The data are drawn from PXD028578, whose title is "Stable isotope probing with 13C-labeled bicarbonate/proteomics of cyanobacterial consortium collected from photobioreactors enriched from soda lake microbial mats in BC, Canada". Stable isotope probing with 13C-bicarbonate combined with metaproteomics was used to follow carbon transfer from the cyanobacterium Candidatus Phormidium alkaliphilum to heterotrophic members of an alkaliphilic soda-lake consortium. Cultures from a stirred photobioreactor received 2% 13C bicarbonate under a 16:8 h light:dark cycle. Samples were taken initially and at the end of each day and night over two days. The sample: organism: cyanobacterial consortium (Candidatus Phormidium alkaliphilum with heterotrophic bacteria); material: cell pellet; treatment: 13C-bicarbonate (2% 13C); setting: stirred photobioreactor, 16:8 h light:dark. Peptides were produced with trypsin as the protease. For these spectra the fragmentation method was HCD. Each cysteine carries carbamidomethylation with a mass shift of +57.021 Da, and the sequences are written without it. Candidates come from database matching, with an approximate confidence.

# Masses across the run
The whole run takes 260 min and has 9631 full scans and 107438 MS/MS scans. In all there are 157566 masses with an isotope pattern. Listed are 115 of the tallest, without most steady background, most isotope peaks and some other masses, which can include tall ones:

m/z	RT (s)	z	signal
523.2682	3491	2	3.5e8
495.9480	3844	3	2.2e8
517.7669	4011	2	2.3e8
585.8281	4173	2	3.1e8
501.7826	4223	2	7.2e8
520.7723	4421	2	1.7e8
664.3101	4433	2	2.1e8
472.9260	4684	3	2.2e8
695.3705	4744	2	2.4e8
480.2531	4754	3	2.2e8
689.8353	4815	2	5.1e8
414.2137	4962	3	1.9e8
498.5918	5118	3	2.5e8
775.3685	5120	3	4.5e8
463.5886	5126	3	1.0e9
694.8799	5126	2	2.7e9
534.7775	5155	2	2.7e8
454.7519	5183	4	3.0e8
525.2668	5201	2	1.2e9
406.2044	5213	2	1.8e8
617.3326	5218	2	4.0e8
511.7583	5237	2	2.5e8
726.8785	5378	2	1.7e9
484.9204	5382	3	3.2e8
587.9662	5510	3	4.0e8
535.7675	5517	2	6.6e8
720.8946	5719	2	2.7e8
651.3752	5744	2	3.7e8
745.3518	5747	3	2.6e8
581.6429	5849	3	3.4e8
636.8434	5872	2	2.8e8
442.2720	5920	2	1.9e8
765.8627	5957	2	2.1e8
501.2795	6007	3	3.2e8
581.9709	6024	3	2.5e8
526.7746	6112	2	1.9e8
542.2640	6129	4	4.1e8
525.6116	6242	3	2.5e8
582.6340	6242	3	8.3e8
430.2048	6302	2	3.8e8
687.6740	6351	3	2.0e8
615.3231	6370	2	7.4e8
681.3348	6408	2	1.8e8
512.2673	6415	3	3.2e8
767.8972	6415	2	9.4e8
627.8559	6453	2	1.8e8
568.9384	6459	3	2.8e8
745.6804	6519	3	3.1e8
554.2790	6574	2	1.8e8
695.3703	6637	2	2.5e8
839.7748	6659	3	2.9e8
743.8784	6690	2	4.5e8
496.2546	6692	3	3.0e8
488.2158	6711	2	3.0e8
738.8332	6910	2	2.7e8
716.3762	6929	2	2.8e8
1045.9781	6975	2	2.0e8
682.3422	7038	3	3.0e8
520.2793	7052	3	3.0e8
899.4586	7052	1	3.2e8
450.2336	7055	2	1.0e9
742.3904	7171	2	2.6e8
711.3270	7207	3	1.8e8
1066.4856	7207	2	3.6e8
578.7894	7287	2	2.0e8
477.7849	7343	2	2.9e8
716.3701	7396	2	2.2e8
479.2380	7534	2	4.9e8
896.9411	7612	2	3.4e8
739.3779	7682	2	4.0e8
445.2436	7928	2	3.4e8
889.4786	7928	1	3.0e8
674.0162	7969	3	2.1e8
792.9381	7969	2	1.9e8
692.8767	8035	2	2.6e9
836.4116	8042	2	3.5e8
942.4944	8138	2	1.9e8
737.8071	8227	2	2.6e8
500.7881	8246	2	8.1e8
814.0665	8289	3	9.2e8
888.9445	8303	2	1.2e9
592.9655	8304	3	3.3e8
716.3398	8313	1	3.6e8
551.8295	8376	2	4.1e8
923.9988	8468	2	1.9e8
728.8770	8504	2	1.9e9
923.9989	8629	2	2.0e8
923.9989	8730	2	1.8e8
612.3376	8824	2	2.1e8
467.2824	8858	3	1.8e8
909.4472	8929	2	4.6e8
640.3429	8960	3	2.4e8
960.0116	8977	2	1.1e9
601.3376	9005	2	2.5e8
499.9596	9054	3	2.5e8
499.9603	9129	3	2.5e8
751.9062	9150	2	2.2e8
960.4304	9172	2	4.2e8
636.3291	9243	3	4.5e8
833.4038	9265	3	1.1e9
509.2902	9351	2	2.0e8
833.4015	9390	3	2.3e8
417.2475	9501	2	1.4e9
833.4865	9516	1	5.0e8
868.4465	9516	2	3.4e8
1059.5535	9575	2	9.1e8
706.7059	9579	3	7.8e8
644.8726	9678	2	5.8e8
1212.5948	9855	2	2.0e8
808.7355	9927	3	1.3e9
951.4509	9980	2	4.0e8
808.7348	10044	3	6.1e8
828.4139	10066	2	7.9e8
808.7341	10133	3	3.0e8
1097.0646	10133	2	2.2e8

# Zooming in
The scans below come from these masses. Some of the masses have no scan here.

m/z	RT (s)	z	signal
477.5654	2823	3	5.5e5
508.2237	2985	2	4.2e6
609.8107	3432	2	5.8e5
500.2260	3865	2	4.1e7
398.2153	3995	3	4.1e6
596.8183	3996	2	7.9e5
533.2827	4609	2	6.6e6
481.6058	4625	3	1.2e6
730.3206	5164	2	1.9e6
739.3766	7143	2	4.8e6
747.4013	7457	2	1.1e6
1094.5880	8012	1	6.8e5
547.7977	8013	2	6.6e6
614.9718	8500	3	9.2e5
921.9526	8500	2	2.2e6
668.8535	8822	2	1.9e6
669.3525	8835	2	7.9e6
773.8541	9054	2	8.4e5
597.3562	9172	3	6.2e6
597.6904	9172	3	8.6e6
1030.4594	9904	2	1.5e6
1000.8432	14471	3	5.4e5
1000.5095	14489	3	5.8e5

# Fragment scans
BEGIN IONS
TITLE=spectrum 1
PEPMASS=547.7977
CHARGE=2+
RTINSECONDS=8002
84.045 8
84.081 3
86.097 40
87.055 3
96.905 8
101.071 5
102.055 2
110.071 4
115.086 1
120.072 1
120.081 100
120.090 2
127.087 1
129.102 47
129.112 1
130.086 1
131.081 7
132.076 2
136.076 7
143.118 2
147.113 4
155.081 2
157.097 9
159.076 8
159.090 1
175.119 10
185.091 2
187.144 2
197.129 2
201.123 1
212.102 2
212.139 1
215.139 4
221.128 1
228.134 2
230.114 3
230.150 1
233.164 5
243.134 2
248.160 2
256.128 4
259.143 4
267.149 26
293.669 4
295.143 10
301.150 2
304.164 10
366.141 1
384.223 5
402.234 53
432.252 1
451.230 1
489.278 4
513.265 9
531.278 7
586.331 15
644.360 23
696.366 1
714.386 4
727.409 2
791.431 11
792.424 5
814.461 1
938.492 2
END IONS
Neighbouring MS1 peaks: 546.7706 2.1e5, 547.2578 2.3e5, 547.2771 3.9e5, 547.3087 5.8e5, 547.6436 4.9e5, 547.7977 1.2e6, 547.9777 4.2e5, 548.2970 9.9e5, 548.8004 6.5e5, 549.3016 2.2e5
Proposed sequence: GVFFIEPGTK [0.99]
Peak annotations: 84.045 imm(E-H2O); 84.081 imm(K-NH3); 86.097 imm(L/I); 102.055 imm(E); 120.081 imm(F); 127.087 int(PG-CO); 129.102 a2; 130.086 y1-NH3; 131.081 int(GT-CO); 147.113 y1; 155.081 int(PG); 157.097 b2; 159.076 int(GT); 215.139 int(IE-CO); 230.150 y2-H2O; 243.134 int(IE); 248.160 y2; 256.128 int(PGT); 267.149 int(FF-CO); 295.143 int(FF); 304.164 b3; 384.223 y4-H2O; 402.234 y4; 451.230 b4; 513.265 y5-H2O; 531.278 y5; 644.360 y6; 791.431 y7; 938.492 y8

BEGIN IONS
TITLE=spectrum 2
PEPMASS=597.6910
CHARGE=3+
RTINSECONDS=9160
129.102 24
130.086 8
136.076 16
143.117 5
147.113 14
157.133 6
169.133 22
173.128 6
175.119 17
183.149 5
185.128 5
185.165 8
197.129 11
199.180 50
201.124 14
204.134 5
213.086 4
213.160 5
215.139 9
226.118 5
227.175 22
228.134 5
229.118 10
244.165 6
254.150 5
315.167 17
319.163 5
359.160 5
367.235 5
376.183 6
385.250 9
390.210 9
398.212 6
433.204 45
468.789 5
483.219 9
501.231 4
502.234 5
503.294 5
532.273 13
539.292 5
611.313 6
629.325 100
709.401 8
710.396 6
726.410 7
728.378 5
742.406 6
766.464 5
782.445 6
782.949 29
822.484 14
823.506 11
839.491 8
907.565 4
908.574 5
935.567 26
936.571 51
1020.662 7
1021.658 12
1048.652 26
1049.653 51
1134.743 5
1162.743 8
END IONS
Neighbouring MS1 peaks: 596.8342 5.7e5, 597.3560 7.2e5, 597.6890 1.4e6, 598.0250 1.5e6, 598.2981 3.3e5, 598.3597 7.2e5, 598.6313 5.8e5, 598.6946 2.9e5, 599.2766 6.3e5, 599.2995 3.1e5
Proposed sequence: ILLGRPDVALIPVGGGDK with an M+1 precursor [0.99]
Peak annotations: 129.102 y1-H2O; 130.086 y1-NH3; 147.113 y1; 157.133 int(AL-CO); 169.133 int(PV-CO); 185.128 int(AL); 197.129 int(PV); 199.180 a2; 213.086 int(PD); 227.175 b2; 254.150 int(PVG); 315.167 y7(2+); 319.163 y3; 359.160 y4-NH3; 367.235 int(IPVG); 376.183 y4; 433.204 y5; 483.219 int(PVGGGD); 532.273 y6; 611.313 y7-H2O; 629.325 y7; 742.406 y8; 782.445 y16(2+); 782.949 y16(2+) isotope; 822.484 b17(2+); 935.567 b9; 936.571 b9 isotope; 1020.662 a10; 1021.658 a10 isotope; 1048.652 b10; 1049.653 b10 isotope

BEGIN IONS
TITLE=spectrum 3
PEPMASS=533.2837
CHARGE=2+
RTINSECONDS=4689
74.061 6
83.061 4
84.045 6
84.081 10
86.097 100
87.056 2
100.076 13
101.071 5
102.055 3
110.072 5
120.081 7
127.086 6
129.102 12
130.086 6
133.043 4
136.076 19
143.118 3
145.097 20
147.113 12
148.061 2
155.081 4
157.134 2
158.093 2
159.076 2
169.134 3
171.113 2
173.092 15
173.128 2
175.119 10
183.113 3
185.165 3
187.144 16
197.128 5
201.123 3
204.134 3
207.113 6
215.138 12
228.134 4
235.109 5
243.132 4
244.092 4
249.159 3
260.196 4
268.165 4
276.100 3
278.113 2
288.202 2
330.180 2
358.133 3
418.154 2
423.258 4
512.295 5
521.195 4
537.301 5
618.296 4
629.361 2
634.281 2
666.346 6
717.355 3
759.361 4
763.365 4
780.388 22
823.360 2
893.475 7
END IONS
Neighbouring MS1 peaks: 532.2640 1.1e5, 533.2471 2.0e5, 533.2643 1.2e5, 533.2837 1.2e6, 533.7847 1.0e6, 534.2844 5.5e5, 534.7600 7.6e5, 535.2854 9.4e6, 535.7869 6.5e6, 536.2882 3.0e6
Proposed sequence: ATINENYLK [0.99]
Peak annotations: 74.061 imm(T); 84.045 imm(E-H2O); 84.081 imm(K-NH3); 86.097 imm(L/I); 87.056 imm(N); 102.055 imm(E); 129.102 y1-H2O; 130.086 y1-NH3; 136.076 imm(Y); 145.097 a2; 147.113 y1; 155.081 b2-H2O; 173.092 b2; 187.144 int(TI-CO); 197.128 int(TI-H2O); 215.138 int(TI); 228.134 int(IN); 244.092 int(NE); 260.196 y2; 268.165 b3-H2O; 278.113 int(NY); 358.133 int(NEN); 423.258 y3; 521.195 int(NENY); 537.301 y4; 666.346 y5; 763.365 y6-NH3; 780.388 y6; 893.475 y7

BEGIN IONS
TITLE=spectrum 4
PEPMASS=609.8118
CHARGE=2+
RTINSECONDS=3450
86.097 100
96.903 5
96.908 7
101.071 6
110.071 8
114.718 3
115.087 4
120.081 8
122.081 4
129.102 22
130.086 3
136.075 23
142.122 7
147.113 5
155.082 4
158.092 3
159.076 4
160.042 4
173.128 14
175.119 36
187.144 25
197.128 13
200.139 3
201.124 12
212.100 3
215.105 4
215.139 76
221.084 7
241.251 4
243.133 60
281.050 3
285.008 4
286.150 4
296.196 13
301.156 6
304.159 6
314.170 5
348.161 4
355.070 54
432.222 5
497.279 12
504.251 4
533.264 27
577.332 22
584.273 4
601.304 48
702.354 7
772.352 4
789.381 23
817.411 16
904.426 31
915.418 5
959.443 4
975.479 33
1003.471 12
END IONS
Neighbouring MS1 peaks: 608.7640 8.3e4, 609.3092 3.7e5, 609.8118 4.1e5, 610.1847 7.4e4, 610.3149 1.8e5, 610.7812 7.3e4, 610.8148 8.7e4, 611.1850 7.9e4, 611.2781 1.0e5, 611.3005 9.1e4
Proposed sequence: IEASGNITQER with an M+1 precursor [0.99]
Peak annotations: 86.097 imm(L/I); 101.071 imm(Q); 158.092 y1-NH3; 159.076 int(AS); 175.119 y1; 215.139 a2; 243.133 b2; 286.150 y2-H2O; 304.159 y2; 314.170 b3; 432.222 y3; 533.264 y4; 817.411 y7; 975.479 y9

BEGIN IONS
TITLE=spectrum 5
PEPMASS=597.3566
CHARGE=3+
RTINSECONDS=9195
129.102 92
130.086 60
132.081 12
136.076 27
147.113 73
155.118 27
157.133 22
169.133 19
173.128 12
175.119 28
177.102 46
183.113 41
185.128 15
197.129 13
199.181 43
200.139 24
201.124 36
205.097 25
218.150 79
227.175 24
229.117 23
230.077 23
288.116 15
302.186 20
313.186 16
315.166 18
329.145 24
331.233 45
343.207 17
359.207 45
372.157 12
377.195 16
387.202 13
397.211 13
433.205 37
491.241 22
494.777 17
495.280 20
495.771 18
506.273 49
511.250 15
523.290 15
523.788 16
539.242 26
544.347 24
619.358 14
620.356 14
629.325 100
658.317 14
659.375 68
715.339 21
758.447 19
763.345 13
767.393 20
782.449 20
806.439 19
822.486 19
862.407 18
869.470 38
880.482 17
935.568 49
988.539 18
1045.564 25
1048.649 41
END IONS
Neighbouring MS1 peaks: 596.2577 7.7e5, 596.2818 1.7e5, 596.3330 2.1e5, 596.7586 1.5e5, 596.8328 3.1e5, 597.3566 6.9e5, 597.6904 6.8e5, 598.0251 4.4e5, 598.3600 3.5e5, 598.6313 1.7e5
Proposed sequence: ILLGRPDVALIPVGGGDK [0.90]
Peak annotations: 129.102 y1-H2O; 130.086 y1-NH3; 147.113 y1; 199.181 a2; 227.175 b2; 230.077 int(GGD); 315.166 y7(2+); 433.205 y5; 629.325 y7; 782.449 y16(2+); 822.486 b17(2+); 935.568 b9; 1048.649 b10

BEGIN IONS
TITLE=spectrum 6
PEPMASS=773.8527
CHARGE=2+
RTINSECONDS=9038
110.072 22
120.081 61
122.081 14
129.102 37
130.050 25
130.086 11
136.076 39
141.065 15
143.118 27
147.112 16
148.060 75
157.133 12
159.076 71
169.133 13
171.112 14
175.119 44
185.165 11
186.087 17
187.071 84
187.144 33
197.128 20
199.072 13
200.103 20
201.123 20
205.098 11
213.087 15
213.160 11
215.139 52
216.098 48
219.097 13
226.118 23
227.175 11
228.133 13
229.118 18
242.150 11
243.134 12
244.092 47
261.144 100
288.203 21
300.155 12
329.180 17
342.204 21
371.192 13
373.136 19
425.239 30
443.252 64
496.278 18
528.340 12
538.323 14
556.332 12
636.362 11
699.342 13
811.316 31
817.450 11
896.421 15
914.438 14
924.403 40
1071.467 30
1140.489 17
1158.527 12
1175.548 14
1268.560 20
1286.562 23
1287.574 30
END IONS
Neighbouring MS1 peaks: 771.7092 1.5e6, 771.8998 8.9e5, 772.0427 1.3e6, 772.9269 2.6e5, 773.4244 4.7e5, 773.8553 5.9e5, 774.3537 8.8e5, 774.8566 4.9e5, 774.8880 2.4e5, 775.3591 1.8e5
Proposed sequence: DAGETEAHIFSQLE [0.99]
Peak annotations: 110.072 imm(H); 120.081 imm(F); 130.050 y1-H2O; 148.060 y1; 159.076 a2; 187.071 b2; 216.098 a3; 242.150 int(QL); 243.134 y2-H2O; 244.092 b3; 261.144 y2; 329.180 int(SQL); 371.192 y3-H2O; 373.136 b4; 811.316 b8; 924.403 b9; 1071.467 b10; 1140.489 b11-H2O; 1268.560 b12-H2O; 1286.562 b12; 1287.574 b12 isotope

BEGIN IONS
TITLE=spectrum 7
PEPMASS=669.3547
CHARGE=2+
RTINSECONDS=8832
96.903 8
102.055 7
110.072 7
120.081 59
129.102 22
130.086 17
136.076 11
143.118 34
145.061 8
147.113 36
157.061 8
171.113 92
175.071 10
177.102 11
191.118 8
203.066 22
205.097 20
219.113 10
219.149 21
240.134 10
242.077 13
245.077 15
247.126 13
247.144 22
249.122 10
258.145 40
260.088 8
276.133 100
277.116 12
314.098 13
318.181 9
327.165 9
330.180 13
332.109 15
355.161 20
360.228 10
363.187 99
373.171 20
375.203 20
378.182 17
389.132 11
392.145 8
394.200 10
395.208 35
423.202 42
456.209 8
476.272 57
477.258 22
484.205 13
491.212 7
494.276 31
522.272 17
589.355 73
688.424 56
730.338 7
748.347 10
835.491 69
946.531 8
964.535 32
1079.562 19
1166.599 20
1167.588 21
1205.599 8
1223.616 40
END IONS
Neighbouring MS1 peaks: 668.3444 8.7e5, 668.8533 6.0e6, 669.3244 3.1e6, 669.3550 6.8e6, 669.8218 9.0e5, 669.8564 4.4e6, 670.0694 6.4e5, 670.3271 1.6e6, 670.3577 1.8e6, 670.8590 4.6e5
Proposed sequence: LGSDEFVLLSEK with an M+1 precursor [0.99]
Peak annotations: 102.055 imm(E); 120.081 imm(F); 129.102 y1-H2O; 130.086 y1-NH3; 143.118 a2; 145.061 int(GS); 147.113 y1; 171.113 b2; 175.071 int(SD-CO); 203.066 int(SD); 219.149 int(FV-CO); 240.134 b3-H2O; 242.077 int(GSD-H2O); 245.077 int(DE); 247.144 int(FV); 249.122 int(EF-CO); 258.145 b3; 260.088 int(GSD); 277.116 int(EF); 314.098 int(SDE-H2O); 332.109 int(SDE); 355.161 b4-H2O; 360.228 int(FVL); 363.187 y3; 373.171 b4; 389.132 int(GSDE); 392.145 int(DEF); 476.272 y4; 484.205 b5-H2O; 491.212 int(DEFV); 589.355 y5; 688.424 y6; 730.338 b7-H2O; 748.347 b7; 835.491 y7; 946.531 y8-H2O; 964.535 y8; 1079.562 y9; 1166.599 y10; 1205.599 y11-H2O; 1223.616 y11

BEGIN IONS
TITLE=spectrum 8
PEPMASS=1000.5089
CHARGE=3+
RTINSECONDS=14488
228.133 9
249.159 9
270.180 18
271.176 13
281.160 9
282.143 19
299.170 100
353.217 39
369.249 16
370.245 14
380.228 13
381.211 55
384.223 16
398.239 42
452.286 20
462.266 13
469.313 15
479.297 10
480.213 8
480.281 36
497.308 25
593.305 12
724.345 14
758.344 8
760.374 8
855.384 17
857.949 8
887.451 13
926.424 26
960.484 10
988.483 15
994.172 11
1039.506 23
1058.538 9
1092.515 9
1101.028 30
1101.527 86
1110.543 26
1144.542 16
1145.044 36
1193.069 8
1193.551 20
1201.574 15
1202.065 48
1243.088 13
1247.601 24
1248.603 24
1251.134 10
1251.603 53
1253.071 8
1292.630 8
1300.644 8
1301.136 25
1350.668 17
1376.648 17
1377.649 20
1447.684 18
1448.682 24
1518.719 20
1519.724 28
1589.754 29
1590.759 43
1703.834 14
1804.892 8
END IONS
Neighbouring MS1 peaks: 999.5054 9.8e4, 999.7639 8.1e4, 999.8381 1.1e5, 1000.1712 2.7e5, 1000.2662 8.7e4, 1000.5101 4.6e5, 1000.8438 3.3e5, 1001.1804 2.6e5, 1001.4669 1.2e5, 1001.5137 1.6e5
Proposed sequence: QGIVVVNSPEGN(deam)TIAAAEHALAMMMSLSR with an M+1 precursor [0.50]; alternatively QGIVVVN(deam)SPEGNTIAAAEHALAMMMSLSR with an M+1 precursor [0.25]; alternatively QGIVVVNSPEGNTIAAAEHALAMMMSLSR with an M+2 precursor [0.15]
Deamidation and a 13C precursor both add about 1 Da.
Peak annotations (best match): 270.180 int(GIV); 271.176 a3; 281.160 b3-H2O; 282.143 b3-NH3; 299.170 b3; 369.249 int(GIVV); 370.245 a4; 380.228 b4-H2O; 381.211 b4-NH3; 398.239 b4; 462.266 y4; 469.313 a5; 479.297 b5-H2O; 480.281 b5-NH3; 497.308 b5; 593.305 y5; 724.345 y6; 855.384 y7; 926.424 y8; 988.483 y19(2+); 994.172 parent-H2O(3+); 1039.506 y9; 1101.527 y21(2+); 1110.543 y10; 1145.044 y22(2+); 1193.551 y23-NH3(2+); 1202.065 y23(2+); 1243.088 y24-NH3(2+); 1247.601 y11; 1248.603 y11 isotope; 1251.603 y24(2+); 1301.136 y25(2+); 1350.668 y26(2+); 1376.648 y12; 1377.649 y12 isotope; 1447.684 y13; 1448.682 y13 isotope; 1518.719 y14; 1519.724 y14 isotope; 1589.754 y15; 1590.759 y15 isotope

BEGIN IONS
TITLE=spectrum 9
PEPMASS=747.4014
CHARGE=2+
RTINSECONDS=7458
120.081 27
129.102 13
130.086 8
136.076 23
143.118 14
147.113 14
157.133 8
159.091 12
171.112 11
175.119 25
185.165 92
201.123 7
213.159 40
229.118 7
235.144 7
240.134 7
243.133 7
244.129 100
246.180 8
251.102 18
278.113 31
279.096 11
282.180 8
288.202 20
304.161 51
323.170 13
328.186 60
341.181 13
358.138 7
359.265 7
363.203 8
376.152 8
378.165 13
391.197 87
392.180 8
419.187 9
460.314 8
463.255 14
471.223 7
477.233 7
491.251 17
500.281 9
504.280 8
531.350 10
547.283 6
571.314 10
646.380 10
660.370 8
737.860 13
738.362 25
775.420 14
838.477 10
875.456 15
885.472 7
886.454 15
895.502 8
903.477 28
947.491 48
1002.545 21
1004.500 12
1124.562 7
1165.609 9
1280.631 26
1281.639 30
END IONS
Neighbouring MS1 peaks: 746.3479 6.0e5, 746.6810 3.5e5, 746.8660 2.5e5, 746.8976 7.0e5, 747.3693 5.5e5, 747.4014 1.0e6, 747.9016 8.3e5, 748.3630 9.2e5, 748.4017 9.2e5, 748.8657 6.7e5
Proposed sequence: VIDYVQEDATLVK with an M+1 precursor [0.99]
Peak annotations: 129.102 y1-H2O; 130.086 y1-NH3; 136.076 imm(Y); 147.113 y1; 185.165 a2; 213.159 b2; 246.180 y2; 328.186 b3; 359.265 y3; 378.165 int(DYV); 391.197 int(YVQ); 392.180 int(IDY); 460.314 y4; 463.255 a4; 491.251 b4; 531.350 y5; 646.380 y6; 775.420 y7; 885.472 y8-H2O; 886.454 y8-NH3; 903.477 y8; 1002.545 y9; 1165.609 y10; 1280.631 y11; 1281.639 y11 isotope

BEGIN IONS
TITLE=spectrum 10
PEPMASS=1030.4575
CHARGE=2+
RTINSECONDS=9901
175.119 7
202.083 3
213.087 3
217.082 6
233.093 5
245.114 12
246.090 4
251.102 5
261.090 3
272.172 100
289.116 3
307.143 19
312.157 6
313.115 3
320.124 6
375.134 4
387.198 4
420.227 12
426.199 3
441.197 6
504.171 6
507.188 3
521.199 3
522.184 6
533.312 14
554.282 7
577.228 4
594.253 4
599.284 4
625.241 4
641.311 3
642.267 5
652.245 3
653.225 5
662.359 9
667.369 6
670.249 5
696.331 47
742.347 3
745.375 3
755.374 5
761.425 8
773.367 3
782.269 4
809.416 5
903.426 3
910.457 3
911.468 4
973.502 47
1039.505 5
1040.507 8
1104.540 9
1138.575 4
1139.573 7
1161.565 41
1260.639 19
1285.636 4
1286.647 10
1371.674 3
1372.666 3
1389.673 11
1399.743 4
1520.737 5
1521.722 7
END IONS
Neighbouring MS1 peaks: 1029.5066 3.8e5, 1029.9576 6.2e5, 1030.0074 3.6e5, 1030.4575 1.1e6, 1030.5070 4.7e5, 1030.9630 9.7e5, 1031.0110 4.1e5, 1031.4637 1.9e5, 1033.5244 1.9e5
Proposed sequence: YSSSNMEVGMPDVELLCK with an M+1 precursor [0.90]
Peak annotations: 202.083 int(SN); 213.087 int(PD); 233.093 b2-H2O; 246.090 int(NM); 251.102 b2; 261.090 int(ME); 289.116 int(SSN); 307.143 y2; 312.157 int(PDV); 320.124 b3-H2O; 375.134 int(NME); 420.227 y3; 441.197 int(PDVE); 521.199 b5-H2O; 522.184 b5-NH3; 533.312 y4; 554.282 int(PDVEL); 652.245 b6-H2O; 653.225 b6-NH3; 662.359 y5; 667.369 int(PDVELL); 670.249 b6; 761.425 y6; 782.269 b7-NH3; 973.502 y8; 1104.540 y9; 1161.565 y10; 1260.639 y11; 1371.674 y12-H2O; 1372.666 y12-H2O isotope; 1389.673 y12

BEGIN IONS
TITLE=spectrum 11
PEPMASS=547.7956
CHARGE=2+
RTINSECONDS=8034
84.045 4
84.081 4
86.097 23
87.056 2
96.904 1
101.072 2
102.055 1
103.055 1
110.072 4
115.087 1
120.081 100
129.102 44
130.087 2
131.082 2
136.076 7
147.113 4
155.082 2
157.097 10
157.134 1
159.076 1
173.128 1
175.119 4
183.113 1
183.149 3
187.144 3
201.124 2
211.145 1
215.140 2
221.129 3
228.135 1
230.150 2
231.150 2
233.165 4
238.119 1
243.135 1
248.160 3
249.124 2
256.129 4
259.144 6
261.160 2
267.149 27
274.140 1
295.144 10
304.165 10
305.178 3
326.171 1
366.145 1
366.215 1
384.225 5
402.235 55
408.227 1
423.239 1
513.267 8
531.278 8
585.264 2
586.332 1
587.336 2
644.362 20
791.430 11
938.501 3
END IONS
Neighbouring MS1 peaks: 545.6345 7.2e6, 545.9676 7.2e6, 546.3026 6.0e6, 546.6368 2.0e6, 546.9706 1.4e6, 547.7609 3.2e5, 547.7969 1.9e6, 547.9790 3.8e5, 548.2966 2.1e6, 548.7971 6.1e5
The same precursor as scan 1. The peaks in common include that scan's b3, y1, y2, y4, y5, y6, y7 and y8.
Proposed sequence: GVFFIEPGTK [0.99]
Peak annotations: 84.045 imm(E-H2O); 84.081 imm(K-NH3); 86.097 imm(L/I); 102.055 imm(E); 120.081 imm(F); 129.102 a2; 130.087 y1-NH3; 131.082 int(GT-CO); 147.113 y1; 155.082 int(PG); 157.097 b2; 159.076 int(GT); 215.140 int(IE-CO); 230.150 y2-H2O; 233.165 int(FI-CO); 238.119 int(PGT-H2O); 243.135 int(IE); 248.160 y2; 256.129 int(PGT); 261.160 int(FI); 267.149 int(FF-CO); 295.144 int(FF); 304.165 b3; 384.225 y4-H2O; 402.235 y4; 408.227 int(FFI); 513.267 y5-H2O; 531.278 y5; 644.362 y6; 791.430 y7; 938.501 y8

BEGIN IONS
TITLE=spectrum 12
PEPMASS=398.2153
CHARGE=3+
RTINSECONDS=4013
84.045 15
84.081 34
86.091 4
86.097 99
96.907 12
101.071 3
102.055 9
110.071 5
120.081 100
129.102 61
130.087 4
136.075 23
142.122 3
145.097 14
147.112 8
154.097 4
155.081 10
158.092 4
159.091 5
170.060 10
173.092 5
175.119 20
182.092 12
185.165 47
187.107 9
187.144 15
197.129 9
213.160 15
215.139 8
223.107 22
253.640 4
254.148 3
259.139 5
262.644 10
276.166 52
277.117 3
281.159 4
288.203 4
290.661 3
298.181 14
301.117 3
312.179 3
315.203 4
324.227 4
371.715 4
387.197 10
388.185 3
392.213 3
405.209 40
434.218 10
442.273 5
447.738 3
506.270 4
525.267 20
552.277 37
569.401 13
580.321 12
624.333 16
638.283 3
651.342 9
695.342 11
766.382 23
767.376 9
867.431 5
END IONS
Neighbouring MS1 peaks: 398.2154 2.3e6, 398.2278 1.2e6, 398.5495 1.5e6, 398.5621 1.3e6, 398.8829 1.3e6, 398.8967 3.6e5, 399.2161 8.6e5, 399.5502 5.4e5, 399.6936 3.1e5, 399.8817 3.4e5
Proposed sequence: QAVKDVFETR [0.99]
Peak annotations: 84.045 imm(E-H2O); 84.081 imm(K-NH3); 101.071 a1; 102.055 imm(E); 120.081 imm(F); 158.092 y1-NH3; 175.119 y1; 182.092 b2-H2O; 259.139 y2-NH3; 262.644 b5-H2O(2+); 276.166 y2; 277.117 int(FE); 281.159 b3-H2O; 312.179 b6-H2O(2+); 387.197 y3-H2O; 388.185 y3-NH3; 392.213 parent-H2O(3+); 405.209 y3; 447.738 y7(2+); 525.267 b5-NH3; 552.277 y4; 624.333 b6-NH3; 651.342 y5; 766.382 y6

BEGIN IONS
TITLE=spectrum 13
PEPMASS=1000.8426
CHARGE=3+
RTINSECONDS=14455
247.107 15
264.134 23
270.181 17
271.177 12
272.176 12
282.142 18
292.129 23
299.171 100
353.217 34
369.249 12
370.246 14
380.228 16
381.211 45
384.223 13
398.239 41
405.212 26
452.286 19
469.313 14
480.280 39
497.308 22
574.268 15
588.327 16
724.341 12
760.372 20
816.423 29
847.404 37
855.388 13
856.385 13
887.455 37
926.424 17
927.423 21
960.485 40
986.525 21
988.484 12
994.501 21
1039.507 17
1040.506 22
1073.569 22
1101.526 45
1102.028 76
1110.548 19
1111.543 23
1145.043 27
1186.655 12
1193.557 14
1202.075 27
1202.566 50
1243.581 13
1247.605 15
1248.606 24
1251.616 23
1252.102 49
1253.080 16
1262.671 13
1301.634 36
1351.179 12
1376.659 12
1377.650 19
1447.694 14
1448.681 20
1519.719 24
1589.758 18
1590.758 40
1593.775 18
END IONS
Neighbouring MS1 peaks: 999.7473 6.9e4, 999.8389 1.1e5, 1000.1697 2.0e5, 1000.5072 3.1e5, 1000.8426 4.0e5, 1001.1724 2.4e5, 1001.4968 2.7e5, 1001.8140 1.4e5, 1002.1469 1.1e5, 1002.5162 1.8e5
Proposed sequence: QGIVVVNSPEGN(deam)TIAAAEHALAMMMSLSR with an M+2 precursor [0.90]
Peak annotations: 270.181 int(GIV); 271.177 a3; 282.142 b3-NH3; 299.171 b3; 369.249 int(GIVV); 370.246 a4; 380.228 b4-H2O; 381.211 b4-NH3; 398.239 b4; 469.313 a5; 480.280 b5-NH3; 497.308 b5; 724.341 y6; 855.388 y7; 856.385 y7 isotope; 926.424 y8; 927.423 y8 isotope; 988.484 y19(2+); 994.501 parent-NH3(3+); 1039.507 y9; 1040.506 y9 isotope; 1101.526 y21(2+); 1102.028 y21(2+) isotope; 1110.548 y10; 1111.543 y10 isotope; 1145.043 y22(2+); 1193.557 y23-NH3(2+); 1202.075 y23(2+); 1202.566 y23(2+) isotope; 1247.605 y11; 1248.606 y11 isotope; 1251.616 y24(2+); 1376.659 y12; 1447.694 y13; 1589.758 y15; 1590.758 y15 isotope

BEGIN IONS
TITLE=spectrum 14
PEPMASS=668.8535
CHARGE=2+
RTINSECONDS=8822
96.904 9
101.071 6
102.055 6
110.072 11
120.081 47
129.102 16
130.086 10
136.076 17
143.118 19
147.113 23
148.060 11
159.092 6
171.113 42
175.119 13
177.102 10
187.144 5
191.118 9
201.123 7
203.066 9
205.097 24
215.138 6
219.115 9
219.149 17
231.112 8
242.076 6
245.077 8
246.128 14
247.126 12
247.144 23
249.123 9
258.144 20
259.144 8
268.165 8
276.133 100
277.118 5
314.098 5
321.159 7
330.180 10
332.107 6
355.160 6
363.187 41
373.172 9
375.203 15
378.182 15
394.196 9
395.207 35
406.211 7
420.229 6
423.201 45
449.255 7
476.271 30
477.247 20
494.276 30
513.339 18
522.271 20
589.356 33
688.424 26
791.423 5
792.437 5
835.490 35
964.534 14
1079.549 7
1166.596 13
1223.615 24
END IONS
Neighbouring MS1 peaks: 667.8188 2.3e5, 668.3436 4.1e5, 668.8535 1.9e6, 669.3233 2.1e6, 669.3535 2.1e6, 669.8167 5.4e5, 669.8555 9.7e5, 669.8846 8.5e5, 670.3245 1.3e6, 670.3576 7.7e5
Proposed sequence: LGSDEFVLLSEK [0.99]
Peak annotations: 102.055 imm(E); 120.081 imm(F); 129.102 y1-H2O; 130.086 y1-NH3; 143.118 a2; 147.113 y1; 171.113 b2; 258.144 b3; 314.098 int(SDE-H2O); 332.107 int(SDE); 355.160 b4-H2O; 363.187 y3; 373.172 b4; 476.271 y4; 589.356 y5; 688.424 y6; 835.490 y7; 964.534 y8; 1166.596 y10; 1223.615 y11

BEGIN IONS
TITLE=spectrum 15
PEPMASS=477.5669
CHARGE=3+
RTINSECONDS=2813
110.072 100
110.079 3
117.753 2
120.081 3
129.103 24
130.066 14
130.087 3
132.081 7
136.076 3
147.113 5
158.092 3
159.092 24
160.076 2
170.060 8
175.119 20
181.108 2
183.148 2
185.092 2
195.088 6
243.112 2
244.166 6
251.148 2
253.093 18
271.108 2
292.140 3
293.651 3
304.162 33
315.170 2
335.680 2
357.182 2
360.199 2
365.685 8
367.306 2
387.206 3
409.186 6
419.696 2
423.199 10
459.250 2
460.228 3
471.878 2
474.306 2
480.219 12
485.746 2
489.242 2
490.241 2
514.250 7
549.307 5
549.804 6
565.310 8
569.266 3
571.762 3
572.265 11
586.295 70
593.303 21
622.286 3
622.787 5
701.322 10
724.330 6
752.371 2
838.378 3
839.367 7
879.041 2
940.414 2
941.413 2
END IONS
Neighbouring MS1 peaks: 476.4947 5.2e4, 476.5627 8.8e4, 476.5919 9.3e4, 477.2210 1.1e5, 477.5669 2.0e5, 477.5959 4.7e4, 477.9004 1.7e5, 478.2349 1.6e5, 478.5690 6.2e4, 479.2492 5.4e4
Proposed sequence: HGVDALHDPENAR [0.90]
Peak annotations: 110.072 imm(H); 158.092 y1-NH3; 175.119 y1; 195.088 b2; 251.148 int(LH); 253.093 int(HD); 293.651 y5(2+); 360.199 y3; 365.685 b7(2+); 409.186 b4; 419.696 y7(2+); 423.199 b8(2+); 480.219 b5; 489.242 y4; 565.310 a6; 569.266 y10(2+); 586.295 y5; 593.303 b6; 701.322 y6; 838.378 y7

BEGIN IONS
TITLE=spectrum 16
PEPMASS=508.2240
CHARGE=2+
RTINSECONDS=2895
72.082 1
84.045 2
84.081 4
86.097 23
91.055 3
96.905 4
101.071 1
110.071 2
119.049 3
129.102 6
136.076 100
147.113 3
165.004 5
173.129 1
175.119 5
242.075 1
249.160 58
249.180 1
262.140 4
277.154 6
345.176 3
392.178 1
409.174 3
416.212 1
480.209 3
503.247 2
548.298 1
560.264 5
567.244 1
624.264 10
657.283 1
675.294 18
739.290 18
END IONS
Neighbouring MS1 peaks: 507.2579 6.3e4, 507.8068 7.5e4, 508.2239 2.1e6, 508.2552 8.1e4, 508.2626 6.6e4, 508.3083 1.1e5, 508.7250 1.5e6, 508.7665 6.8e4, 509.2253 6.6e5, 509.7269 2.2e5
Proposed sequence: YLDGSAM(ox)DK [0.99]
Peak annotations: 84.081 imm(K-NH3); 86.097 imm(L/I); 129.102 y1-H2O; 136.076 imm(Y); 147.113 y1; 249.160 a2; 262.140 y2; 277.154 b2; 345.176 y3-CH4SO; 392.178 b3; 409.174 y3; 416.212 y4-CH4SO; 480.209 y4; 503.247 y5-CH4SO; 560.264 y6-CH4SO; 567.244 y5; 624.264 y6; 675.294 y7-CH4SO; 739.290 y7

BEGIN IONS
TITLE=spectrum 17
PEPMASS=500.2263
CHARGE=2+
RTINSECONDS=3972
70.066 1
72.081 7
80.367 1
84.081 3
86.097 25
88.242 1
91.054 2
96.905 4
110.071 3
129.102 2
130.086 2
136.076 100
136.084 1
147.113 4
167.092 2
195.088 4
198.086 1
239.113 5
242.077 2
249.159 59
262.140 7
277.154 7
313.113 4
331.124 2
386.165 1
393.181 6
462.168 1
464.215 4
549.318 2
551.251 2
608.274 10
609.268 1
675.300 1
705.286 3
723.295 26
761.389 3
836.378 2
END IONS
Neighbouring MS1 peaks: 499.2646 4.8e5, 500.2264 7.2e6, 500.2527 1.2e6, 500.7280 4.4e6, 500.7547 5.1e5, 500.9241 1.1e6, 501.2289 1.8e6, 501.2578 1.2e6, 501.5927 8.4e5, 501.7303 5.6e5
Relative to scan 16, this peptide measures about 16.00 Da lighter. Shared peaks include that scan's b2, y1 and y2. Moved by the same mass: scan 16's y3 to 393.181, y4 to 464.215, y5 to 551.251, y6 to 608.274, y7 to 723.295.
Proposed sequence: YLDGSAMDK [0.99]
Peak annotations: 84.081 imm(K-NH3); 86.097 imm(L/I); 129.102 y1-H2O; 130.086 y1-NH3; 136.076 imm(Y); 147.113 y1; 249.159 a2; 262.140 y2; 277.154 b2; 331.124 int(DGSA); 393.181 y3; 464.215 y4; 551.251 y5; 608.274 y6; 705.286 y7-H2O; 723.295 y7; 836.378 y8

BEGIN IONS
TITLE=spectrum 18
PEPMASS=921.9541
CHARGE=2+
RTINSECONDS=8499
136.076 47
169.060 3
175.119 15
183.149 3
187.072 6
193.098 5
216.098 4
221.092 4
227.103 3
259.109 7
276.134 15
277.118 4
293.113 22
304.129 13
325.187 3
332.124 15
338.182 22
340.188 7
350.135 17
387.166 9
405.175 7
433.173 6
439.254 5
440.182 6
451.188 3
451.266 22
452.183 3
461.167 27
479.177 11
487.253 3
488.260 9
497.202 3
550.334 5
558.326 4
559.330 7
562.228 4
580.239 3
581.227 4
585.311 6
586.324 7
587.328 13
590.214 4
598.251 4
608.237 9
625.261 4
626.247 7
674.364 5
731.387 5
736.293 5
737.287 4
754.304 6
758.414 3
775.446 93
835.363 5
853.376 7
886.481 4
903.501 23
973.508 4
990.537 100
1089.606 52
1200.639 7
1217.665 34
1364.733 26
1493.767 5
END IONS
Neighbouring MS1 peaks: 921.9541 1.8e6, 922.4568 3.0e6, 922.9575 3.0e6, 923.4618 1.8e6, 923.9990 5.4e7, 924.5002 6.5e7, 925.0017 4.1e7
Proposed sequence: EGYEFQVSQPQVIYR [0.99]
Peak annotations: 136.076 imm(Y); 169.060 b2-H2O; 175.119 y1; 187.072 b2; 193.098 int(GY-CO); 216.098 int(SQ); 221.092 int(GY); 259.109 int(EF-H2O); 276.134 int(FQ); 277.118 int(EF); 293.113 int(YE); 325.187 int(PQV); 332.124 b3-H2O; 338.182 y2; 350.135 b3; 387.166 int(EFQ-H2O); 405.175 int(EFQ); 440.182 int(YEF); 451.266 y3; 461.167 b4-H2O; 479.177 b4; 497.202 int(GYEF); 550.334 y4; 598.251 a5; 608.237 b5-H2O; 626.247 b5; 736.293 b6-H2O; 754.304 b6; 758.414 y6-NH3; 775.446 y6; 835.363 b7-H2O; 853.376 b7; 886.481 y7-NH3; 903.501 y7; 973.508 y8-NH3; 990.537 y8; 1089.606 y9; 1200.639 y10-NH3; 1217.665 y10; 1364.733 y11; 1493.767 y12

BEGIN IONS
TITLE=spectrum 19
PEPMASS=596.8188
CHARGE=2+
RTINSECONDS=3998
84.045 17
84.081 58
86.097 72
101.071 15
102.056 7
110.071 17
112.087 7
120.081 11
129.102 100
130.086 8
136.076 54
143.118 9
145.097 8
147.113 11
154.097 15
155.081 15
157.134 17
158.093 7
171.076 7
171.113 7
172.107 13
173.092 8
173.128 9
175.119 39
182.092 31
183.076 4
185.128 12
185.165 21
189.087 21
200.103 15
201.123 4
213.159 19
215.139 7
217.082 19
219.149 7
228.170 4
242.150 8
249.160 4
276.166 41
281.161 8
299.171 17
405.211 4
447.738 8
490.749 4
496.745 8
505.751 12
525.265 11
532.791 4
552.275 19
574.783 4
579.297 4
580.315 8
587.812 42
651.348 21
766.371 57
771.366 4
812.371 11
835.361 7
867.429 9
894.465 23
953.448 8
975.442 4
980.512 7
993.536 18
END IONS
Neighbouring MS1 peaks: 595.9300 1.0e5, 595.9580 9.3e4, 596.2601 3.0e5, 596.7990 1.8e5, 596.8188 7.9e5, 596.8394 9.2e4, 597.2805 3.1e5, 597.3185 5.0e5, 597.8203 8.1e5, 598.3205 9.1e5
Same neutral mass as scan 12, in a different charge state and at about the same time. The peaks in common include that scan's y1, y2, y3, y4, y5, y6 and y7(2+).
Proposed sequence: QAVKDVFETR [0.99]
Peak annotations: 84.045 imm(E-H2O); 84.081 imm(K-NH3); 101.071 a1; 102.056 imm(E); 112.087 imm(R-NH3); 120.081 imm(F); 158.093 y1-NH3; 172.107 a2; 175.119 y1; 182.092 b2-H2O; 183.076 b2-NH3; 200.103 b2; 276.166 y2; 281.161 b3-H2O; 299.171 b3; 405.211 y3; 447.738 y7(2+); 525.265 b5-NH3; 532.791 y9(2+); 552.275 y4; 587.812 parent-H2O(2+); 651.348 y5; 766.371 y6; 894.465 y7; 993.536 y8

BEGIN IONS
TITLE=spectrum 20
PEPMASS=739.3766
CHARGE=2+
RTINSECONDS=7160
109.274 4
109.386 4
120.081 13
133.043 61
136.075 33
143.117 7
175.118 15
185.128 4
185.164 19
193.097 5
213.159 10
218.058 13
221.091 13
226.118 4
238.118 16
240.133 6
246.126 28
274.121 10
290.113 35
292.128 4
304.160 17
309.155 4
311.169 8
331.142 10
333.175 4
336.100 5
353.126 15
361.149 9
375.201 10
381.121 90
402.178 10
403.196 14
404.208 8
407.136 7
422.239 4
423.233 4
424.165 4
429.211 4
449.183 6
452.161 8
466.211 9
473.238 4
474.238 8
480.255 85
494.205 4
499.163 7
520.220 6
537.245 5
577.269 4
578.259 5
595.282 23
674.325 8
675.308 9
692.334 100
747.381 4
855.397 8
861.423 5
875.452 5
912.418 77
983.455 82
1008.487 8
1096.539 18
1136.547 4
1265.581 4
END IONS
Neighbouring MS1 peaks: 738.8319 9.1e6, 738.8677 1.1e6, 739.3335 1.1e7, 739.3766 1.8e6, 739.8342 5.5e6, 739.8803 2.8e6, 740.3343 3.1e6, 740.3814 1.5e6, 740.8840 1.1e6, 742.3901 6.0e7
Proposed sequence: VLEQFNTELAADK [0.90]
Peak annotations: 120.081 imm(F); 185.164 a2; 213.159 b2; 333.175 y3; 404.208 y4; 747.381 y7; 861.423 y8; 1008.487 y9; 1136.547 y10; 1265.581 y11
Probable co-eluting peptide: YGCIAGYPDGTFR, charge 2, m/z 738.83; its peaks: 175.118 y1; 221.091 b2; 381.121 b3; 423.233 y3; 480.255 y4; 494.205 b4; 595.282 y5; 692.334 y6; 855.397 y7; 912.418 y8; 983.455 y9

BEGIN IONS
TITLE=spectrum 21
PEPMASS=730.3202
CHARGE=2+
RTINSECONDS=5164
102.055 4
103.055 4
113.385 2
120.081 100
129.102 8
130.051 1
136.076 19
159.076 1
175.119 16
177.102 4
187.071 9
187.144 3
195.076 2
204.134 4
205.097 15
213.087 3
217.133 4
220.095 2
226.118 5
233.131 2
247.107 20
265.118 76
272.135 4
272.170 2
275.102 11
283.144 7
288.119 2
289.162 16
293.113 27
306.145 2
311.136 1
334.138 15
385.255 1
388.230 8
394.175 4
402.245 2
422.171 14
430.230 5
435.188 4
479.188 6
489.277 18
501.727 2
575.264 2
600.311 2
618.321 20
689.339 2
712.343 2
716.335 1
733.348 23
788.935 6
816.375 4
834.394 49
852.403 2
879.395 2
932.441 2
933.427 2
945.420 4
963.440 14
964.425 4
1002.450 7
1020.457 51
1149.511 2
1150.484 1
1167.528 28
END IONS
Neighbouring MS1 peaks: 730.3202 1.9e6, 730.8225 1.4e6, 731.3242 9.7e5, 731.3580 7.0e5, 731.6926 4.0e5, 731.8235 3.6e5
Proposed sequence: EYFGETDETVNR [0.99]
Peak annotations: 102.055 a1; 120.081 imm(F); 136.076 imm(Y); 159.076 int(GE-CO); 175.119 y1; 177.102 int(FG-CO); 187.071 int(GE); 205.097 int(FG); 265.118 a2; 272.135 y2-NH3; 275.102 b2-H2O; 288.119 int(GET); 289.162 y2; 293.113 b2; 334.138 int(FGE); 388.230 y3; 422.171 b3-H2O; 435.188 int(FGET); 479.188 b4-H2O; 489.277 y4; 501.727 y9-H2O(2+); 575.264 y10-H2O(2+); 600.311 y5-H2O; 618.321 y5; 733.348 y6; 834.394 y7; 945.420 y8-H2O; 963.440 y8; 1002.450 y9-H2O; 1020.457 y9; 1149.511 y10-H2O; 1167.528 y10

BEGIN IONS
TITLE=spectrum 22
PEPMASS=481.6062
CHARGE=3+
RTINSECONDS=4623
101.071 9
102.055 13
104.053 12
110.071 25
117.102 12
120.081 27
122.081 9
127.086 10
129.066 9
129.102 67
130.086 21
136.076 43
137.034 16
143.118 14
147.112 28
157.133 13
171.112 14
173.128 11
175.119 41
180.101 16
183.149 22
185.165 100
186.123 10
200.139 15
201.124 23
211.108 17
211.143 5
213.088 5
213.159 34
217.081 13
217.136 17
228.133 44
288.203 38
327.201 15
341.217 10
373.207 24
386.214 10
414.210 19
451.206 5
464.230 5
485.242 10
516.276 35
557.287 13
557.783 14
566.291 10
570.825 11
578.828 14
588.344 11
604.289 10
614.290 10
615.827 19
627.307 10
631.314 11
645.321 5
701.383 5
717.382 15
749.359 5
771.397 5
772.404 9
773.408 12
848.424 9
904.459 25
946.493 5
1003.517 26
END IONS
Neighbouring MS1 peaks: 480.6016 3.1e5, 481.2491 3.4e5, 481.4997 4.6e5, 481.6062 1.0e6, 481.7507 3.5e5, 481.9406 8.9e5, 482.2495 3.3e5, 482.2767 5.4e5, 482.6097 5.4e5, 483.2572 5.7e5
Proposed sequence: VLVQVMKEPTGNK [0.99]
Peak annotations: 101.071 imm(Q); 102.055 imm(E); 104.053 imm(M); 129.102 y1-H2O; 130.086 y1-NH3; 147.112 y1; 185.165 a2; 213.159 b2; 327.201 int(VQV); 341.217 int(LVQ); 516.276 y5; 557.287 y10-H2O(2+); 557.783 y10-NH3(2+); 566.291 y10(2+); 615.827 y11(2+); 627.307 y6-H2O; 645.321 y6; 773.408 y7; 904.459 y8; 1003.517 y9

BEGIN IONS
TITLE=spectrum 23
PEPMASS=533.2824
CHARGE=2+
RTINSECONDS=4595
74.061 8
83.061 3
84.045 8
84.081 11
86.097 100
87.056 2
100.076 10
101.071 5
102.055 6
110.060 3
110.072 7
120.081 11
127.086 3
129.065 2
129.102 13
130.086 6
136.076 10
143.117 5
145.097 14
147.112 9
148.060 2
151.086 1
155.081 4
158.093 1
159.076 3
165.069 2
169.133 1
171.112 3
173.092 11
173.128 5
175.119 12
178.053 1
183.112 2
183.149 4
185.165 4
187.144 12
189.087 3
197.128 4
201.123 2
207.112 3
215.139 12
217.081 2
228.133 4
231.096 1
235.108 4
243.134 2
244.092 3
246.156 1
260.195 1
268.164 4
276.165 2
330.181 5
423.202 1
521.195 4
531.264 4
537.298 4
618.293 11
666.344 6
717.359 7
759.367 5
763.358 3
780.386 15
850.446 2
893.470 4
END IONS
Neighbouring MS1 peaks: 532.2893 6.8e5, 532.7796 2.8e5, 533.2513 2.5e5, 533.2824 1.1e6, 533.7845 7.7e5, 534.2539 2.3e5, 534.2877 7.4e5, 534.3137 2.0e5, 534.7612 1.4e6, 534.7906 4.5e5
Same precursor as scan 3, but 2 min earlier. Shared peaks include scan 3's b2, y1, y2, y4, y5, y6 and y7.
Proposed sequence: ATINENYLK [0.99]
Peak annotations: 74.061 imm(T); 84.045 imm(E-H2O); 84.081 imm(K-NH3); 86.097 imm(L/I); 87.056 imm(N); 102.055 imm(E); 129.102 y1-H2O; 130.086 y1-NH3; 136.076 imm(Y); 145.097 a2; 147.112 y1; 155.081 b2-H2O; 173.092 b2; 187.144 int(TI-CO); 197.128 int(TI-H2O); 215.139 int(TI); 228.133 int(IN); 244.092 int(NE); 260.195 y2; 268.164 b3-H2O; 521.195 int(NENY); 537.298 y4; 666.344 y5; 763.358 y6-NH3; 780.386 y6; 893.470 y7

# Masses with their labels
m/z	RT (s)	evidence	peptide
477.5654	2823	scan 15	HGVDALHDPENAR
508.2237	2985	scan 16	YLDGSAM(ox)DK
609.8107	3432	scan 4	IEASGNITQER with an M+1 precursor
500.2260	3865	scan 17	YLDGSAMDK
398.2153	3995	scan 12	QAVKDVFETR
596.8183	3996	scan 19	QAVKDVFETR
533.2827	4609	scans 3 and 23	ATINENYLK
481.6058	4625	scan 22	VLVQVMKEPTGNK
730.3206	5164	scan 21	EYFGETDETVNR
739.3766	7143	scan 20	VLEQFNTELAADK
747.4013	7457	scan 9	VIDYVQEDATLVK with an M+1 precursor
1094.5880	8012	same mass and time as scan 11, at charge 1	GVFFIEPGTK
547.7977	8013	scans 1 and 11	GVFFIEPGTK
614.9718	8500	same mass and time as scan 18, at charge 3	EGYEFQVSQPQVIYR
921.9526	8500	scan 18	EGYEFQVSQPQVIYR
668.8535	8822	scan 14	LGSDEFVLLSEK
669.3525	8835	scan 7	LGSDEFVLLSEK with an M+1 precursor
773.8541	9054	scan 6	DAGETEAHIFSQLE
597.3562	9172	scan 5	ILLGRPDVALIPVGGGDK
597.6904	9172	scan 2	ILLGRPDVALIPVGGGDK with an M+1 precursor
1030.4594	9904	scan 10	YSSSNMEVGMPDVELLCK with an M+1 precursor
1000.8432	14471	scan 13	QGIVVVNSPEGN(deam)TIAAAEHALAMMMSLSR with an M+2 precursor
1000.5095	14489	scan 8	QGIVVVNSPEGN(deam)TIAAAEHALAMMMSLSR with an M+1 precursor (uncertain)